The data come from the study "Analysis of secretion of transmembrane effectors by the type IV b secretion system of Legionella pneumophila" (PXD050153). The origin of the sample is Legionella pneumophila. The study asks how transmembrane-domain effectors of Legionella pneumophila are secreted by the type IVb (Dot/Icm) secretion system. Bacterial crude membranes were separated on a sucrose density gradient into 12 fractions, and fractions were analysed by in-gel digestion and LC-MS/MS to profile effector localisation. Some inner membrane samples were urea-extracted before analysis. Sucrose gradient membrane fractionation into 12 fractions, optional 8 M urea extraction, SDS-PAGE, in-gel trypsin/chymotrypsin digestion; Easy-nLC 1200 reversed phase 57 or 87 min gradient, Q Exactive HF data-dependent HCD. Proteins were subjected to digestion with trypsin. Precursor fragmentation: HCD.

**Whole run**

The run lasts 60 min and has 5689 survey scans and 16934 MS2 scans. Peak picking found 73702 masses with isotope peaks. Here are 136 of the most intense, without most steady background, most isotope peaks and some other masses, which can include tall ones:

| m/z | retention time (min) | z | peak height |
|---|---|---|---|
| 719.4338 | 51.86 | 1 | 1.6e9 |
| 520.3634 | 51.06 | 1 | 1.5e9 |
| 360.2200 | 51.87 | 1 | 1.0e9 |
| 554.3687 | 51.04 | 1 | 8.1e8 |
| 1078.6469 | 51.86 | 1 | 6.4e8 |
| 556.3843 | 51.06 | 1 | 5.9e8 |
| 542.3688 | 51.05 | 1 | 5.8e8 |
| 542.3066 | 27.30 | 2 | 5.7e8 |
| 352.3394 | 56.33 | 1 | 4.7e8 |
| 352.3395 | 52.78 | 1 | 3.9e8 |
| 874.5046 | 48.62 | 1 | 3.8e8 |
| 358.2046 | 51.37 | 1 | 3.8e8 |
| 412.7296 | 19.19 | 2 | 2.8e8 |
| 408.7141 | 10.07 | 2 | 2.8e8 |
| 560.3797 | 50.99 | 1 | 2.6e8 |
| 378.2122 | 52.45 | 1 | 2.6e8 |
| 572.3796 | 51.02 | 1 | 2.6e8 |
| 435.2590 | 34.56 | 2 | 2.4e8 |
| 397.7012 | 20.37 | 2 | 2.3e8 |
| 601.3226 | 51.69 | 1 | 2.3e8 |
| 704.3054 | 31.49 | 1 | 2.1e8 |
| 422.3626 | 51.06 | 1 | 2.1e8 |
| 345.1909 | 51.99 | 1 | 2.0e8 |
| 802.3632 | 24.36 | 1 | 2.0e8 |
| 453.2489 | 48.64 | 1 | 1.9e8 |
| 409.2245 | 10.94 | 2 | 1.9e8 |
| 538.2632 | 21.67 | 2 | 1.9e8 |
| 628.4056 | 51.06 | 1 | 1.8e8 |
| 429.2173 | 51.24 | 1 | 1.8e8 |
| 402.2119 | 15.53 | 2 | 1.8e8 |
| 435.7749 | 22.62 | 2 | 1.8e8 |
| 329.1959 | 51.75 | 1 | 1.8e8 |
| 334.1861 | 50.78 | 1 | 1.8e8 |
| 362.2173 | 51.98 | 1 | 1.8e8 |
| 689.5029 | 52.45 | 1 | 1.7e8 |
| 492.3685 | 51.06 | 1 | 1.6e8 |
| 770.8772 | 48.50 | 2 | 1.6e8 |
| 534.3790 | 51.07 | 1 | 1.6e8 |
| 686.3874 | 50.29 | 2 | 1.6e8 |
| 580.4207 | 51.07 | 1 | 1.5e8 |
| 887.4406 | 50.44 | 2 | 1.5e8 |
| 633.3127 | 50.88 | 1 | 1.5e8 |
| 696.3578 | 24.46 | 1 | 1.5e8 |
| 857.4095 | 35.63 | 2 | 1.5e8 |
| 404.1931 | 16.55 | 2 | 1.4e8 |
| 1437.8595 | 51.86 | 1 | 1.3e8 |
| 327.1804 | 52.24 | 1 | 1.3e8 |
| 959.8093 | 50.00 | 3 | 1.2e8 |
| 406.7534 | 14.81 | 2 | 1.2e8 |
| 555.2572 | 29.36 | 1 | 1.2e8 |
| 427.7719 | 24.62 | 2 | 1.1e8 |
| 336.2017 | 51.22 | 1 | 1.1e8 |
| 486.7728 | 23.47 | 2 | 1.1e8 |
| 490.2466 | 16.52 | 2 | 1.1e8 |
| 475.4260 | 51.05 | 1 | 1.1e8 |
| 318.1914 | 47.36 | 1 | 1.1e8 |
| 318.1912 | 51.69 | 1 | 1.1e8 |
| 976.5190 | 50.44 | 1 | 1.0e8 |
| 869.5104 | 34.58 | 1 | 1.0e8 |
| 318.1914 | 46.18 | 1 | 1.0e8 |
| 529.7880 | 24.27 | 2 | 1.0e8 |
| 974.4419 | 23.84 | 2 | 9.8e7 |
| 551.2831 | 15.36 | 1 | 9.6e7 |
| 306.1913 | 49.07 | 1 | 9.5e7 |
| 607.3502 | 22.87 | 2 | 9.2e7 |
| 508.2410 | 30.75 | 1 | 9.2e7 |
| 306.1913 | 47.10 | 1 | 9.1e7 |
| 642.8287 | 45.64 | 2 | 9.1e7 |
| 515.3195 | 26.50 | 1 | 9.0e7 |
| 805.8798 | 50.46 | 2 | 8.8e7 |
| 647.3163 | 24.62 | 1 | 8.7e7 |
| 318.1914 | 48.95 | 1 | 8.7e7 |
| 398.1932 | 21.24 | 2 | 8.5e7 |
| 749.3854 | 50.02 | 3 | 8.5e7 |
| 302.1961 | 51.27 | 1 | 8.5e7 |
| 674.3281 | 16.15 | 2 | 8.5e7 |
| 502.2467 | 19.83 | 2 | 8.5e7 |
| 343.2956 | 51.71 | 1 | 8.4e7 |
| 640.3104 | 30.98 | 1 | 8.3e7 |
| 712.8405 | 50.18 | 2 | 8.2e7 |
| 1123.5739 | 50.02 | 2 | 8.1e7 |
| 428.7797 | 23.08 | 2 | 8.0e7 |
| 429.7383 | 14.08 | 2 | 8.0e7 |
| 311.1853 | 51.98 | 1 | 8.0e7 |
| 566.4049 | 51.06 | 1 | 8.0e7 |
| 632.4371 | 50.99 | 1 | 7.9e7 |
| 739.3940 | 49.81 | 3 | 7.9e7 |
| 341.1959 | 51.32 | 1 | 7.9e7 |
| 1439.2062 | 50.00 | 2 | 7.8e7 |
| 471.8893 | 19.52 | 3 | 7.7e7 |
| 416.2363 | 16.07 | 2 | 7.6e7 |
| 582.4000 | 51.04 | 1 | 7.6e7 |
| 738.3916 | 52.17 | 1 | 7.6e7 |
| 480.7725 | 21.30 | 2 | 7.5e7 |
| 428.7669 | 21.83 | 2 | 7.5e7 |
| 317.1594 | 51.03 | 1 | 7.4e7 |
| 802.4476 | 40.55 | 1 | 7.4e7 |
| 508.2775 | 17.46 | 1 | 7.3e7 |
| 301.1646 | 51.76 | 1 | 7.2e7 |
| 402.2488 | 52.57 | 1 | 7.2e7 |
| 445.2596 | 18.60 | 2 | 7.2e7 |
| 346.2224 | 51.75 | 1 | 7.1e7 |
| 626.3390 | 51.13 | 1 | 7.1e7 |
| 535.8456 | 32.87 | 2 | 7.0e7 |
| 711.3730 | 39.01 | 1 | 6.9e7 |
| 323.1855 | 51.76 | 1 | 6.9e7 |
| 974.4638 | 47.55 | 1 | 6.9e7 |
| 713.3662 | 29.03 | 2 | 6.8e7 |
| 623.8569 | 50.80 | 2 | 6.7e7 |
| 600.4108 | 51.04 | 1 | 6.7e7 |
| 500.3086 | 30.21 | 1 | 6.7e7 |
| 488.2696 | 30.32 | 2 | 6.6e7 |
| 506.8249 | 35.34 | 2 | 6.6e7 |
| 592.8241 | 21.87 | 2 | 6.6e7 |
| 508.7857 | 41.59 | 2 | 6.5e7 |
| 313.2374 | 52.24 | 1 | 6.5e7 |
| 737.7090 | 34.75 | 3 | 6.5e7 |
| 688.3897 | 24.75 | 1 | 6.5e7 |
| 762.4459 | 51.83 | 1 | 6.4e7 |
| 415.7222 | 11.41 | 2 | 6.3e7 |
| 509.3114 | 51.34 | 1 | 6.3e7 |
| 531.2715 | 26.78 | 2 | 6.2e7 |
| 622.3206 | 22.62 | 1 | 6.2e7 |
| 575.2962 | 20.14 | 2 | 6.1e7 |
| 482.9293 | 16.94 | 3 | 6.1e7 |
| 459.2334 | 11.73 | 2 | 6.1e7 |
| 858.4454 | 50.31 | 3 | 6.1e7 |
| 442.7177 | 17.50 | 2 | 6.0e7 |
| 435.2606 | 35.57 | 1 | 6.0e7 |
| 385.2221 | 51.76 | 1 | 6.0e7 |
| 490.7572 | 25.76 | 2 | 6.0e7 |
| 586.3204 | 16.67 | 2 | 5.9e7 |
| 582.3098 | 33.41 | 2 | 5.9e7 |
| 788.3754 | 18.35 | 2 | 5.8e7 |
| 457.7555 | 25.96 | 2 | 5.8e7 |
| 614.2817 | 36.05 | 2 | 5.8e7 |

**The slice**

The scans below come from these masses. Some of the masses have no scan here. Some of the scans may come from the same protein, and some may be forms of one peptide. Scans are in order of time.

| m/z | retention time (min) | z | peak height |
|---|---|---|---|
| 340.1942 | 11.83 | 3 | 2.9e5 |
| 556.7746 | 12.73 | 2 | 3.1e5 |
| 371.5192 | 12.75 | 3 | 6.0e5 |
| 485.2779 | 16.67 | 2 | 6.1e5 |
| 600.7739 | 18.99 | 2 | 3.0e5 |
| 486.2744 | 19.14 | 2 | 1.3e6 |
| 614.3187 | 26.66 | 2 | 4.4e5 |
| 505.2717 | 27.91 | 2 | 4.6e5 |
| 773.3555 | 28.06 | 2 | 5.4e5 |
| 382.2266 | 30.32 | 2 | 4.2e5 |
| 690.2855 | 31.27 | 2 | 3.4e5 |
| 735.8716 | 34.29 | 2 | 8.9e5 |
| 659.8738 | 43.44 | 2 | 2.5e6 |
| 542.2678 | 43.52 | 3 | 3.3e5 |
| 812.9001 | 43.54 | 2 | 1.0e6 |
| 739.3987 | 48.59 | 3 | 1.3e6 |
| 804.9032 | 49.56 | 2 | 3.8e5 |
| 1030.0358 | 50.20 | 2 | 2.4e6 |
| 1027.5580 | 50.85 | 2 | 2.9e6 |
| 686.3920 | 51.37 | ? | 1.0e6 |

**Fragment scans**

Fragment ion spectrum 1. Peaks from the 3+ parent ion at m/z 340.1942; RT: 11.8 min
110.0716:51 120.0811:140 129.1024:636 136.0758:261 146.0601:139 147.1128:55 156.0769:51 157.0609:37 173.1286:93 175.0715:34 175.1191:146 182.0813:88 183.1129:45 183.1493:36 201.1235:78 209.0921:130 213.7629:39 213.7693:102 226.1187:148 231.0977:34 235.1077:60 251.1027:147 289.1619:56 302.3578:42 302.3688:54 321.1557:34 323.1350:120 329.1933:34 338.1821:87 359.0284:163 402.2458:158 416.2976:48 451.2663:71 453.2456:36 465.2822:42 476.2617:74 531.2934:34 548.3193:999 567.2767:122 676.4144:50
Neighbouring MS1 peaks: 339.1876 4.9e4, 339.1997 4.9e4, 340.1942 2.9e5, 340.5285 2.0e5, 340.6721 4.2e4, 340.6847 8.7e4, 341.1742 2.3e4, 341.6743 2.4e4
Likeliest peptide: LDNKPIYR - 99%
Protein: Lipopolysaccharide assembly protein B (lapB, A0AAN5PF31)
Peaks accounted for:
175.1191,y1
338.1821,y2
451.2663,y3
548.3193,y4
676.4144,y5
453.2456,y7^2
321.1557,y2-17
531.2934,y4-17
201.1235,a2
136.0758,imm(Y)

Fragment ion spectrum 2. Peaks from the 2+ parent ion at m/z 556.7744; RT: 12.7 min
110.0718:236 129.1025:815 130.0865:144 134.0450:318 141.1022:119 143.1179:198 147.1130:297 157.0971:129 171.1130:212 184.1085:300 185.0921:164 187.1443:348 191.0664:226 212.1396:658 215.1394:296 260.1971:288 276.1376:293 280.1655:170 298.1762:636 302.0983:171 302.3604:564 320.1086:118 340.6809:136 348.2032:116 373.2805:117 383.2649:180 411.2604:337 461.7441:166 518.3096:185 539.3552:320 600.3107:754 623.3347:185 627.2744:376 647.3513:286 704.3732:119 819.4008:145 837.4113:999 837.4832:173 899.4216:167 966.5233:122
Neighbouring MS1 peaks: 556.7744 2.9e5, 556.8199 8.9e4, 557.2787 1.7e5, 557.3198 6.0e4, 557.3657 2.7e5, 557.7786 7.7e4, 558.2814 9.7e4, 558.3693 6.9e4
Likeliest peptide: M[Oxidation]KPIHGLEGD - 99%
Protein: Lipopolysaccharide assembly protein B (lapB, A0AAN5PF31)
Peaks accounted for:
134.0450,y1
191.0664,y2
320.1086,y3
627.2744,y6
837.4113,y8
276.1376,b2
623.3347,b5
340.6809,b6^2
461.7441,b8^2
302.0983,y3-18
819.4008,y8-18
212.1396,b2-64
348.2032,internal PIH
518.3096,internal PIHGL
647.3513,internal PIHGLE
110.0718,imm(H)

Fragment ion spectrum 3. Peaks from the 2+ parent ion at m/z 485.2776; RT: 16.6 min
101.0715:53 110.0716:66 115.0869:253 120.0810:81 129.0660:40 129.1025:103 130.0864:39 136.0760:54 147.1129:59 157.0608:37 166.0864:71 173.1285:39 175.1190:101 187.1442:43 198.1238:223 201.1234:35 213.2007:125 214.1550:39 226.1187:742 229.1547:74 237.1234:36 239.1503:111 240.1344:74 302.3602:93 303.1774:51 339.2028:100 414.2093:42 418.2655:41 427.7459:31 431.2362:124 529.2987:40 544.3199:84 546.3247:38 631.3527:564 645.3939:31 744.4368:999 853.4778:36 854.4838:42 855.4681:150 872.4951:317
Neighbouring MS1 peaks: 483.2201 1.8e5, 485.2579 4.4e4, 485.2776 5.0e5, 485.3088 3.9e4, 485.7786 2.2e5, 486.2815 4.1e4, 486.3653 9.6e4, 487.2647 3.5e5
Likeliest peptide: PQLSIQQR - 99%
Protein: Lipopolysaccharide assembly protein B (lapB, A0AAN5PF31)
Peaks accounted for:
175.1190,y1
303.1774,y2
431.2362,y3
544.3199,y4
631.3527,y5
744.4368,y6
872.4951,y7
226.1187,b2
339.2028,b3
414.2093,y3-17
854.4838,y7-18
855.4681,y7-17
427.7459,y7-18^2
198.1238,a2
173.1285,internal LS-28
201.1234,internal LS
101.0715,imm(Q)

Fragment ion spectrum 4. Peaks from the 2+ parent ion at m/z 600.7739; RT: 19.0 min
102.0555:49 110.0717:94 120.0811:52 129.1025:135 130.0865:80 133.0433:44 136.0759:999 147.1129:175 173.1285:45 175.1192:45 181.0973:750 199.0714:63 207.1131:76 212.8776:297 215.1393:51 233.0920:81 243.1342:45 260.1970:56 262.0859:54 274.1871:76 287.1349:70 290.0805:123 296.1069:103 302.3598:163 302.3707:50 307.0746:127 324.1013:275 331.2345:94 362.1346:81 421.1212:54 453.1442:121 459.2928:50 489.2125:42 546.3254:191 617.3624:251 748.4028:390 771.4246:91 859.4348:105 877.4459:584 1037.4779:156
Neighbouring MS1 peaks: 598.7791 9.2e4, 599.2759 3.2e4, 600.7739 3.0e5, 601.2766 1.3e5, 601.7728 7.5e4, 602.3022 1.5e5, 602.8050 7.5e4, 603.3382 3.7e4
Likeliest peptide: YC[Carbamidomethyl]EMASQALK - 99%
Protein: Lipopolysaccharide assembly protein B (lapB, A0AAN5PF31)
Peaks accounted for:
147.1129,y1
260.1970,y2
331.2345,y3
459.2928,y4
546.3254,y5
617.3624,y6
748.4028,y7
877.4459,y8
1037.4779,y9
324.1013,b2
453.1442,b3
129.1025,y1-18
130.0865,y1-17
859.4348,y8-18
296.1069,a2
262.0859,internal C[Carbamidomethyl]E-28
287.1349,internal ASQ
290.0805,internal C[Carbamidomethyl]E
421.1212,internal C[Carbamidomethyl]EM
102.0555,imm(E)
133.0433,imm(C(cam))
136.0759,imm(Y)

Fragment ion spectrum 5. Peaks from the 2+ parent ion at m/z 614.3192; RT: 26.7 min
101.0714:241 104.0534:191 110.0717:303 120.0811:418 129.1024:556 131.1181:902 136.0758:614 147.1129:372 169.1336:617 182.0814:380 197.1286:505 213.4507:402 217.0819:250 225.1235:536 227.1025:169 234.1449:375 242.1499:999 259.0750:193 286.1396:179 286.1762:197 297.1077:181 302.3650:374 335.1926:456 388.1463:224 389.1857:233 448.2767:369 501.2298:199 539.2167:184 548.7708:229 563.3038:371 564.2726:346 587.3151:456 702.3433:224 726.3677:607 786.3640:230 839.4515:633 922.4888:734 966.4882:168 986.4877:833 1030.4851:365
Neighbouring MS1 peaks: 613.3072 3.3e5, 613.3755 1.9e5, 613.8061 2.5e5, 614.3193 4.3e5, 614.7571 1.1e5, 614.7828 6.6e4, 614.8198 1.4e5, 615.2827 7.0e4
Likeliest peptide: LQM[Oxidation]LYDITSK - 99%
Protein: Lipopolysaccharide assembly protein B (lapB, A0AAN5PF31)
Peaks accounted for:
147.1129,y1
234.1449,y2
335.1926,y3
448.2767,y4
563.3038,y5
726.3677,y6
839.4515,y7
986.4877,y8
242.1499,b2
389.1857,b3
129.1024,y1-18
922.4888,y8-64
548.7708,y9-18^2
225.1235,b2-17
539.2167,internal M[Oxidation]LYD
101.0714,imm(Q)
104.0534,imm(M)
136.0758,imm(Y)

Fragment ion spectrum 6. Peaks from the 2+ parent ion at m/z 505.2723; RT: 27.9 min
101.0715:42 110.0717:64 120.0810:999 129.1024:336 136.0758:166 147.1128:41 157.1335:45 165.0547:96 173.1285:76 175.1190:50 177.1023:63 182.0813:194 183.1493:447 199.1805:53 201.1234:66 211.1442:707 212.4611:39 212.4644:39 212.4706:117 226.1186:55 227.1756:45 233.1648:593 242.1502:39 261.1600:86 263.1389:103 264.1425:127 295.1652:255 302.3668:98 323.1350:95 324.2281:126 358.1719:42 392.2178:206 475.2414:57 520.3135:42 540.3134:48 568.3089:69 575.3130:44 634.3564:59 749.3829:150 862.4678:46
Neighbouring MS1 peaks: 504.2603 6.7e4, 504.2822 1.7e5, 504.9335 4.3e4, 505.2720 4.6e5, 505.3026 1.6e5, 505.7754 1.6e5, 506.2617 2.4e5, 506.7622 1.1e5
Likeliest peptide: FLDNKPIY - 99%
Protein: Lipopolysaccharide assembly protein B (lapB, A0AAN5PF31)
Peaks accounted for:
182.0813,y1
295.1652,y2
392.2178,y3
520.3135,y4
634.3564,y5
749.3829,y6
862.4678,y7
261.1600,b2
233.1648,a2
183.1493,internal PI-28
211.1442,internal PI
358.1719,internal DNK
120.0810,imm(F)
136.0758,imm(Y)

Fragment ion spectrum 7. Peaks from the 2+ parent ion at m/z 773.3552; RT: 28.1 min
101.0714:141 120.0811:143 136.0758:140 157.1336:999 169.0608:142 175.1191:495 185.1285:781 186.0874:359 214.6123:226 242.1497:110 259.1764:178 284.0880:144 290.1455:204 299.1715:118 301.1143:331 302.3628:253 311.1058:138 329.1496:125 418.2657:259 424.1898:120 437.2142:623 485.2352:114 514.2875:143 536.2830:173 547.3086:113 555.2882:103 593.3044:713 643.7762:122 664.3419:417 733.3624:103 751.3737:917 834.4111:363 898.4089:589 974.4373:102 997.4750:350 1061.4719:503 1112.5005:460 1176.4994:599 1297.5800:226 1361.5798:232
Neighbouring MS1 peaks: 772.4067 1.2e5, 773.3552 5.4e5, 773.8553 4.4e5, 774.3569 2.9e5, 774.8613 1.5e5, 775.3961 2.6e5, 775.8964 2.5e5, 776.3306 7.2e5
Likeliest peptide: ALGQDYM[Oxidation]SAGVFDR - 99%
Protein: Lipopolysaccharide assembly protein B (lapB, A0AAN5PF31)
Peaks accounted for:
175.1191,y1
290.1455,y2
437.2142,y3
536.2830,y4
593.3044,y5
664.3419,y6
751.3737,y7
898.4089,y8
1061.4719,y9
1176.4994,y10
1361.5798,y12
185.1285,b2
242.1497,b3
485.2352,b5
733.3624,y7-18
834.4111,y8-64
997.4750,y9-64
1112.5005,y10-64
643.7762,y11-18^2
1297.5800,y12-64
157.1336,a2
186.0874,internal GQ
299.1715,internal LGQ
301.1143,internal GQD
311.1058,internal YM[Oxidation]
101.0714,imm(Q)
120.0811,imm(F)
136.0758,imm(Y)

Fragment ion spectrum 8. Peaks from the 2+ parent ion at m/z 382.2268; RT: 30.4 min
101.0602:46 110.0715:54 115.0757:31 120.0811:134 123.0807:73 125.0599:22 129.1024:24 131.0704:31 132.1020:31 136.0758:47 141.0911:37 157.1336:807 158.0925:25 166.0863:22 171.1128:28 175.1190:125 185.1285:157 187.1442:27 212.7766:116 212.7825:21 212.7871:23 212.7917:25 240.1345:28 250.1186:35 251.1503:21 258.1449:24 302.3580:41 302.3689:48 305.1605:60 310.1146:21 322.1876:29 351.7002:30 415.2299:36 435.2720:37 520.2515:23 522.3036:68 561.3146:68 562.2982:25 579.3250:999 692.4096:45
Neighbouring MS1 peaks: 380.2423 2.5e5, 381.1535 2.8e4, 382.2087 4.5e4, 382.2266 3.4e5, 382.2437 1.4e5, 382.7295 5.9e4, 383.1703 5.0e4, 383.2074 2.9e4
Likeliest peptide: ALGSLFR - 99%
Protein: Lipopolysaccharide assembly protein B (lapB, A0AAN5PF31)
Peaks accounted for:
175.1190,y1
322.1876,y2
435.2720,y3
522.3036,y4
579.3250,y5
692.4096,y6
185.1285,b2
158.0925,y1-17
305.1605,y2-17
561.3146,y5-18
562.2982,y5-17
157.1336,a2
171.1128,internal LG
240.1345,internal LGS-18
258.1449,internal LGS
120.0811,imm(F)

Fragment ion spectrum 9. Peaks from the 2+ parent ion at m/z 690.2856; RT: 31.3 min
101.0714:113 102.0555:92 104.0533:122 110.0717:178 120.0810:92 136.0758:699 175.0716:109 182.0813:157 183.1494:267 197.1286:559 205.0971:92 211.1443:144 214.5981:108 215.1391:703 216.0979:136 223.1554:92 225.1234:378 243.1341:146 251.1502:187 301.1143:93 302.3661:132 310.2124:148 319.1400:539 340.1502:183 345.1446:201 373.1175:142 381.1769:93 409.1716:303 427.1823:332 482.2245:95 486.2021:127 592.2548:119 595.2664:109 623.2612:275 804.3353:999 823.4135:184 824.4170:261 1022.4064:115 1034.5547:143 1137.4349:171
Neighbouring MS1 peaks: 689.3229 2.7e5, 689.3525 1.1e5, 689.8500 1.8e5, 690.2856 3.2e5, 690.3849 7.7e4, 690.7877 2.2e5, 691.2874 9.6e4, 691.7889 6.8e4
Likeliest peptide: ELDSMPDC[Carbamidomethyl]IHY - 99%
Protein: Lipopolysaccharide assembly protein B (lapB, A0AAN5PF31)
Peaks accounted for:
182.0813,y1
319.1400,y2
592.2548,y4
804.3353,y6
1022.4064,y8
1137.4349,y9
243.1341,b2
225.1234,b2-18
340.1502,b3-18
427.1823,b4-18
102.0555,a1
215.1391,a2
223.1554,internal IH-28
251.1502,internal IH
373.1175,internal PDC[Carbamidomethyl]
486.2021,internal PDC[Carbamidomethyl]I
623.2612,internal PDC[Carbamidomethyl]IH
104.0533,imm(M)
110.0717,imm(H)
136.0758,imm(Y)

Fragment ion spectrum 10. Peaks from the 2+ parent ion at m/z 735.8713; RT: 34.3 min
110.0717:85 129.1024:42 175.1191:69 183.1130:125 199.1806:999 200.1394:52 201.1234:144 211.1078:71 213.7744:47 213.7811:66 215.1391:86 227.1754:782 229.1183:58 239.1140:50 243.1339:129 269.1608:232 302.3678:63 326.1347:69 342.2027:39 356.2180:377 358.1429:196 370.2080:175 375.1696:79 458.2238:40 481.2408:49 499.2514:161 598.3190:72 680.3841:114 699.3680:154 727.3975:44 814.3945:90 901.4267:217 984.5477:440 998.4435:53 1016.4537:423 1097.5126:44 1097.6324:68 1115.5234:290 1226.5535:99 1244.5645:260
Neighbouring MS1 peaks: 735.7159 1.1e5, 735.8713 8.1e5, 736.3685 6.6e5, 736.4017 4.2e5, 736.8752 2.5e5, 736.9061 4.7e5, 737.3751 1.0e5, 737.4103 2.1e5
Likeliest peptide: LLEVDSDTVETHL - 99%
Protein: Lipopolysaccharide assembly protein B (lapB, A0AAN5PF31)
Peaks accounted for:
269.1608,y2
370.2080,y3
499.2514,y4
598.3190,y5
699.3680,y6
814.3945,y7
901.4267,y8
1016.4537,y9
1115.5234,y10
1244.5645,y11
227.1754,b2
356.2180,b3
481.2408,y4-18
998.4435,y9-18
1097.5126,y10-18
1226.5535,y11-18
199.1806,a2
183.1130,internal TV-18
201.1234,internal TV
211.1078,internal EV-18
215.1391,internal LE-28
229.1183,internal EV
239.1140,internal TH
243.1339,internal LE
342.2027,internal LEV
110.0717,imm(H)

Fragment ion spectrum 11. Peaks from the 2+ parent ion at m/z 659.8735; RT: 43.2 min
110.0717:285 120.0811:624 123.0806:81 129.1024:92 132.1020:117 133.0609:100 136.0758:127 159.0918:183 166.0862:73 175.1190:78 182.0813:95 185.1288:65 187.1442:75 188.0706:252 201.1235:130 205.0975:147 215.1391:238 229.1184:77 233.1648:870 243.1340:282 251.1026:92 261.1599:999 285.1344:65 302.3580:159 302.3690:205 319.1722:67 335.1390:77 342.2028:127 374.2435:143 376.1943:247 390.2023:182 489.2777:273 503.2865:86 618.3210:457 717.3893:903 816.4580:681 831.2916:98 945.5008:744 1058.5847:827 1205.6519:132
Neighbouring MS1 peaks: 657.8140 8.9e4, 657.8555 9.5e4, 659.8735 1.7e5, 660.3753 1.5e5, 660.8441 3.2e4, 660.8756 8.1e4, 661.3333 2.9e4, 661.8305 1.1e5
Likeliest peptide: IFLEVVELGGSR - 99%
Protein: Lipopolysaccharide assembly protein B (lapB, A0AAN5PF31)
Peaks accounted for:
175.1190,y1
319.1722,y3
376.1943,y4
489.2777,y5
618.3210,y6
717.3893,y7
816.4580,y8
945.5008,y9
1058.5847,y10
1205.6519,y11
261.1599,b2
374.2435,b3
503.2865,b4
233.1648,a2
201.1235,internal EV-28
215.1391,internal LE-28
229.1184,internal EV
243.1340,internal LE
342.2028,internal LEV
390.2023,internal FLE
120.0811,imm(F)

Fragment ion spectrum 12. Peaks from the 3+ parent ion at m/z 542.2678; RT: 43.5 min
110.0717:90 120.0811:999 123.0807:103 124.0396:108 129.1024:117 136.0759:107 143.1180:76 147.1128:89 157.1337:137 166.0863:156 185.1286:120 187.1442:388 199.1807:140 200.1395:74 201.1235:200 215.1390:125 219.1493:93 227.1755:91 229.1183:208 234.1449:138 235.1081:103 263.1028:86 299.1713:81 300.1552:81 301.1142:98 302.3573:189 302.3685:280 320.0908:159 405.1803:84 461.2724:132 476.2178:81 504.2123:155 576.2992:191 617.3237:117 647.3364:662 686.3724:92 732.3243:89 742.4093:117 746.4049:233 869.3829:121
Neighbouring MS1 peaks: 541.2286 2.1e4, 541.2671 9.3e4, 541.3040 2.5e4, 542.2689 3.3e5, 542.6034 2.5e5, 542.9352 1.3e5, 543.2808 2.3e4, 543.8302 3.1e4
Likeliest peptide: GM[Oxidation]DIAIDFVADNLSK - 99%
Protein: Lipopolysaccharide assembly protein B (lapB, A0AAN5PF31)
Peaks accounted for:
147.1128,y1
234.1449,y2
461.2724,y4
576.2992,y5
647.3364,y6
746.4049,y7
320.0908,b3
504.2123,b5
732.3243,b7
129.1024,y1-18
476.2178,a5
157.1337,internal IA-28
185.1286,internal IA
201.1235,internal LS
229.1183,internal DI
235.1081,internal DF-28
263.1028,internal DF
300.1552,internal DIA
301.1142,internal ADN
120.0811,imm(F)

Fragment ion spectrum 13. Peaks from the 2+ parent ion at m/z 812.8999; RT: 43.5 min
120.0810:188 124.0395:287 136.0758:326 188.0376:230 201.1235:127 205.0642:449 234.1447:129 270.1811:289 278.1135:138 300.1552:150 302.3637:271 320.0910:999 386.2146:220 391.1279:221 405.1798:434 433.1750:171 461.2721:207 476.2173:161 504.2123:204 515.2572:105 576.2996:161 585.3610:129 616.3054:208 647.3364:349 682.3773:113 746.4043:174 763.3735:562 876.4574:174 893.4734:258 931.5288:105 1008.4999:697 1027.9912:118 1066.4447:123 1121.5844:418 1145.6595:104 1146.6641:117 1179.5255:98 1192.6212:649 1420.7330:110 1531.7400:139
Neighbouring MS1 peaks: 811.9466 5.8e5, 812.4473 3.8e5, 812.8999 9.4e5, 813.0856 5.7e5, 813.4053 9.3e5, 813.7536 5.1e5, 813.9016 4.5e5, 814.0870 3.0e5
Same neutral mass as scan 12, at another charge and at about the same time. The peaks in common include scan 12's b3, b5, y2, y4, y5, y6 and y7.
Likeliest peptide: GM[Oxidation]DIAIDFVADNLSK - 99%
Protein: Lipopolysaccharide assembly protein B (lapB, A0AAN5PF31)
Peaks accounted for:
234.1447,y2
461.2721,y4
576.2996,y5
647.3364,y6
746.4043,y7
893.4734,y8
1008.4999,y9
1121.5844,y10
1192.6212,y11
1420.7330,y13
205.0642,b2
320.0910,b3
433.1750,b4
504.2123,b5
405.1798,a4
476.2173,a5
201.1235,internal LS
300.1552,internal DIA
120.0810,imm(F)

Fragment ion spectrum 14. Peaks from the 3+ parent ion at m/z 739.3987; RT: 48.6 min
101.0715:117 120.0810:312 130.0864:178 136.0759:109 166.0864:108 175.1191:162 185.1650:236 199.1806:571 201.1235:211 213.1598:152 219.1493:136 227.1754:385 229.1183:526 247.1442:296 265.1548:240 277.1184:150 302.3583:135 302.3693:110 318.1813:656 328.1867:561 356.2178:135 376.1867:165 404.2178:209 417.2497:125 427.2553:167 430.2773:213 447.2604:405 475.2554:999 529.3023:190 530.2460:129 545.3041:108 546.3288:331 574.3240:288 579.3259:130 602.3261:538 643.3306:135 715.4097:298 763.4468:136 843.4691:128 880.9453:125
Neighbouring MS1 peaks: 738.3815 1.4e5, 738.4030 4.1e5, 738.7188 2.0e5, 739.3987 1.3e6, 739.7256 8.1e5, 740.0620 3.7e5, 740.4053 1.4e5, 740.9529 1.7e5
Likeliest peptide: LVDSDLVFEVQQQLGDGVVR - 90%
Protein: ATP synthase subunit beta (atpD, Q5ZRA1)
Peaks accounted for:
175.1191,y1
430.2773,y4
545.3041,y5
602.3261,y6
715.4097,y7
843.4691,y8
213.1598,b2
328.1867,b3
530.2460,b5
643.3306,b6
185.1650,a2
376.1867,internal VFE
475.2554,internal DLVF
101.0715,imm(Q)
120.0810,imm(F)

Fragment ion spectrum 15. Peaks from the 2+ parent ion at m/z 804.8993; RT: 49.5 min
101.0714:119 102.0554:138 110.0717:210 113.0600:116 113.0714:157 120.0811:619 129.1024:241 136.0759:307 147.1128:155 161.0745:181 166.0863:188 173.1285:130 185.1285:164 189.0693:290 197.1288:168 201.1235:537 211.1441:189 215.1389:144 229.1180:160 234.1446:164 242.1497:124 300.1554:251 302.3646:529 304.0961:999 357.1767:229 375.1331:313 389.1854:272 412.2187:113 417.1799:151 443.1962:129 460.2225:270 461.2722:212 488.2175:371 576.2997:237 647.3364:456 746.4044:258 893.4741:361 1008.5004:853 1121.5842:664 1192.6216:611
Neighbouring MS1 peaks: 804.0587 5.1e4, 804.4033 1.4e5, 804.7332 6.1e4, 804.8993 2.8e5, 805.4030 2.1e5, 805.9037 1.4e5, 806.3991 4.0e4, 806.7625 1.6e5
Against scan 12, the neutral mass is about 16.00 Da lighter. Shared peaks include scan 12's y1, y2, y4, y5, y6 and y7. Shifted by that mass: that scan's b3 to 304.0961, b5 to 488.2175.
Likeliest peptide: GMDIAIDFVADNLSK - 99%
Protein: Lipopolysaccharide assembly protein B (lapB, A0AAN5PF31)
Peaks accounted for:
147.1128,y1
234.1446,y2
461.2722,y4
576.2997,y5
647.3364,y6
746.4044,y7
893.4741,y8
1008.5004,y9
1121.5842,y10
1192.6216,y11
189.0693,b2
304.0961,b3
417.1799,b4
488.2175,b5
129.1024,y1-18
161.0745,a2
389.1854,a4
460.2225,a5
173.1285,internal LS-28
185.1285,internal IA
201.1235,internal LS
229.1180,internal DI
300.1554,internal DIA
120.0811,imm(F)

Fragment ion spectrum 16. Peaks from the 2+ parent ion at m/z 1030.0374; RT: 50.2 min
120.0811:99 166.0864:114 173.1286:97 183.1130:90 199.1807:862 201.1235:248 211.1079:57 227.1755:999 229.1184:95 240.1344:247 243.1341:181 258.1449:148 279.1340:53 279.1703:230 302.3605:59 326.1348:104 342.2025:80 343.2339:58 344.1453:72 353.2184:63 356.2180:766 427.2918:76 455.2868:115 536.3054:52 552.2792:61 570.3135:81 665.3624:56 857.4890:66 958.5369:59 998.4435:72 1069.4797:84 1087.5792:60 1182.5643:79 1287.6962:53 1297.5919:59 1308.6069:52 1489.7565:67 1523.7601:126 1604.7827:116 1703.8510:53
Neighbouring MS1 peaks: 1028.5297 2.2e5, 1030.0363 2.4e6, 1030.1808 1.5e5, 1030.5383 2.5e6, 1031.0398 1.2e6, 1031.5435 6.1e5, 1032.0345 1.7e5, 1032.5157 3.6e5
Relative to scan 10, the neutral mass is about 588.33 Da heavier. Recurring here: that scan's b2 and b3. Moved by the same mass: that scan's y2 to 857.4890 (y8 here), y3 to 958.5369 (y9 here), y4 to 1087.5792 (y10 here), y6 to 1287.6962 (y12 here), y8 to 1489.7565 (y14 here).
Likeliest peptide: LLEVDSDTVETHLALGSLF - 99%
Protein: Lipopolysaccharide assembly protein B (lapB, A0AAN5PF31)
Peaks accounted for:
166.0864,y1
279.1703,y2
536.3054,y5
857.4890,y8
958.5369,y9
1087.5792,y10
1287.6962,y12
1489.7565,y14
1604.7827,y15
1703.8510,y16
227.1755,b2
356.2180,b3
455.2868,b4
570.3135,b5
1523.7601,b14
199.1807,a2
427.2918,a4
173.1286,internal TV-28
183.1130,internal TV-18
201.1235,internal TV
211.1079,internal EV-18
229.1184,internal EV
240.1344,internal LGS-18
243.1341,internal LE
258.1449,internal LGS
326.1348,internal EVD-18
342.2025,internal LEV
344.1453,internal EVD
120.0811,imm(F)

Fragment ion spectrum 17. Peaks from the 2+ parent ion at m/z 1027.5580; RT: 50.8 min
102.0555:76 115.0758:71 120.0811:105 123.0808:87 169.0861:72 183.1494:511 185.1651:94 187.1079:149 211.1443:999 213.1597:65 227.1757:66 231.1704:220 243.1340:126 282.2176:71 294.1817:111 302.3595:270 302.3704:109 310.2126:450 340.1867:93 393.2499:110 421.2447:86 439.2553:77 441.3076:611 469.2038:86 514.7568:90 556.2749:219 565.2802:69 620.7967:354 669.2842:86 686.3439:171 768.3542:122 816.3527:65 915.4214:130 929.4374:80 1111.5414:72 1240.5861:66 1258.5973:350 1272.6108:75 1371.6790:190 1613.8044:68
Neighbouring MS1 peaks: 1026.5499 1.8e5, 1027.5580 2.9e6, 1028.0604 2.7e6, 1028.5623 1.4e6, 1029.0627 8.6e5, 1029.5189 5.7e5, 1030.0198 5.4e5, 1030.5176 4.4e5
Likeliest peptide: VPQQDAEFLTEIIEPLVL - 45%; VPQQDAEFLTEIIEPLVI - 45%
Protein: Lipopolysaccharide assembly protein B (lapB, A0AAN5PF31)
Peaks accounted for, taking the likeliest candidate:
231.1704,y2
441.3076,y4
768.3542,b7
915.4214,b8
1258.5973,b11
1371.6790,b12
1613.8044,b14
213.1597,y2-18
1111.5414,b10-18
1240.5861,b11-18
310.2126,internal PLV
340.1867,internal IEP
439.2553,internal EPLV
469.2038,internal PQQD
669.2842,internal PQQDAE
102.0555,imm(E)
120.0811,imm(F)

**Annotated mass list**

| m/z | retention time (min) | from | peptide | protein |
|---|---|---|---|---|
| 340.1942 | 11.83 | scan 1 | LDNKPIYR | lapB |
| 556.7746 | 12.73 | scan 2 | M[Oxidation]KPIHGLEGD | lapB |
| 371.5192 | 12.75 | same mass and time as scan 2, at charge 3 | M[Oxidation]KPIHGLEGD | lapB |
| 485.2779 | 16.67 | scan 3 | PQLSIQQR | lapB |
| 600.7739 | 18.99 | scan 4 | YC[Carbamidomethyl]EMASQALK | lapB |
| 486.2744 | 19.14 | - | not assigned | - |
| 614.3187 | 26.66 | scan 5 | LQM[Oxidation]LYDITSK | lapB |
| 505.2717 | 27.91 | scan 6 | FLDNKPIY | lapB |
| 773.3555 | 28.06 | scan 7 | ALGQDYM[Oxidation]SAGVFDR | lapB |
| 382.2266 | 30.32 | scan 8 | ALGSLFR | lapB |
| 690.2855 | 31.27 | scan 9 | ELDSMPDC[Carbamidomethyl]IHY | lapB |
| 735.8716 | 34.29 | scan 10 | LLEVDSDTVETHL | lapB |
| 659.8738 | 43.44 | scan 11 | IFLEVVELGGSR | lapB |
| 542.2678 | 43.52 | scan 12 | GM[Oxidation]DIAIDFVADNLSK | lapB |
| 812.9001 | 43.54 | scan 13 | GM[Oxidation]DIAIDFVADNLSK | lapB |
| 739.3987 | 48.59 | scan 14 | LVDSDLVFEVQQQLGDGVVR | atpD |
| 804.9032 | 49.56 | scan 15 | GMDIAIDFVADNLSK | lapB |
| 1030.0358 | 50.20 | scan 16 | LLEVDSDTVETHLALGSLF | lapB |
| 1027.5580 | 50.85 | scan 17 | VPQQDAEFLTEIIEPLVL (I or L uncertain) | lapB |
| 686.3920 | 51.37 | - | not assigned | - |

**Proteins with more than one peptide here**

- Scans 1, 2, 3, 4, 5, 6, 7, 8, 9, 10, 11, 12, 13, 15, 16 and 17: 14 peptides of Lipopolysaccharide assembly protein B (lapB, A0AAN5PF31). These scans cover residues 61-80, 99-106, 112-125, 129-140, 184-193, 241-258, 262-272, 298-312, 338-356 and 380-389 of its 389 residues.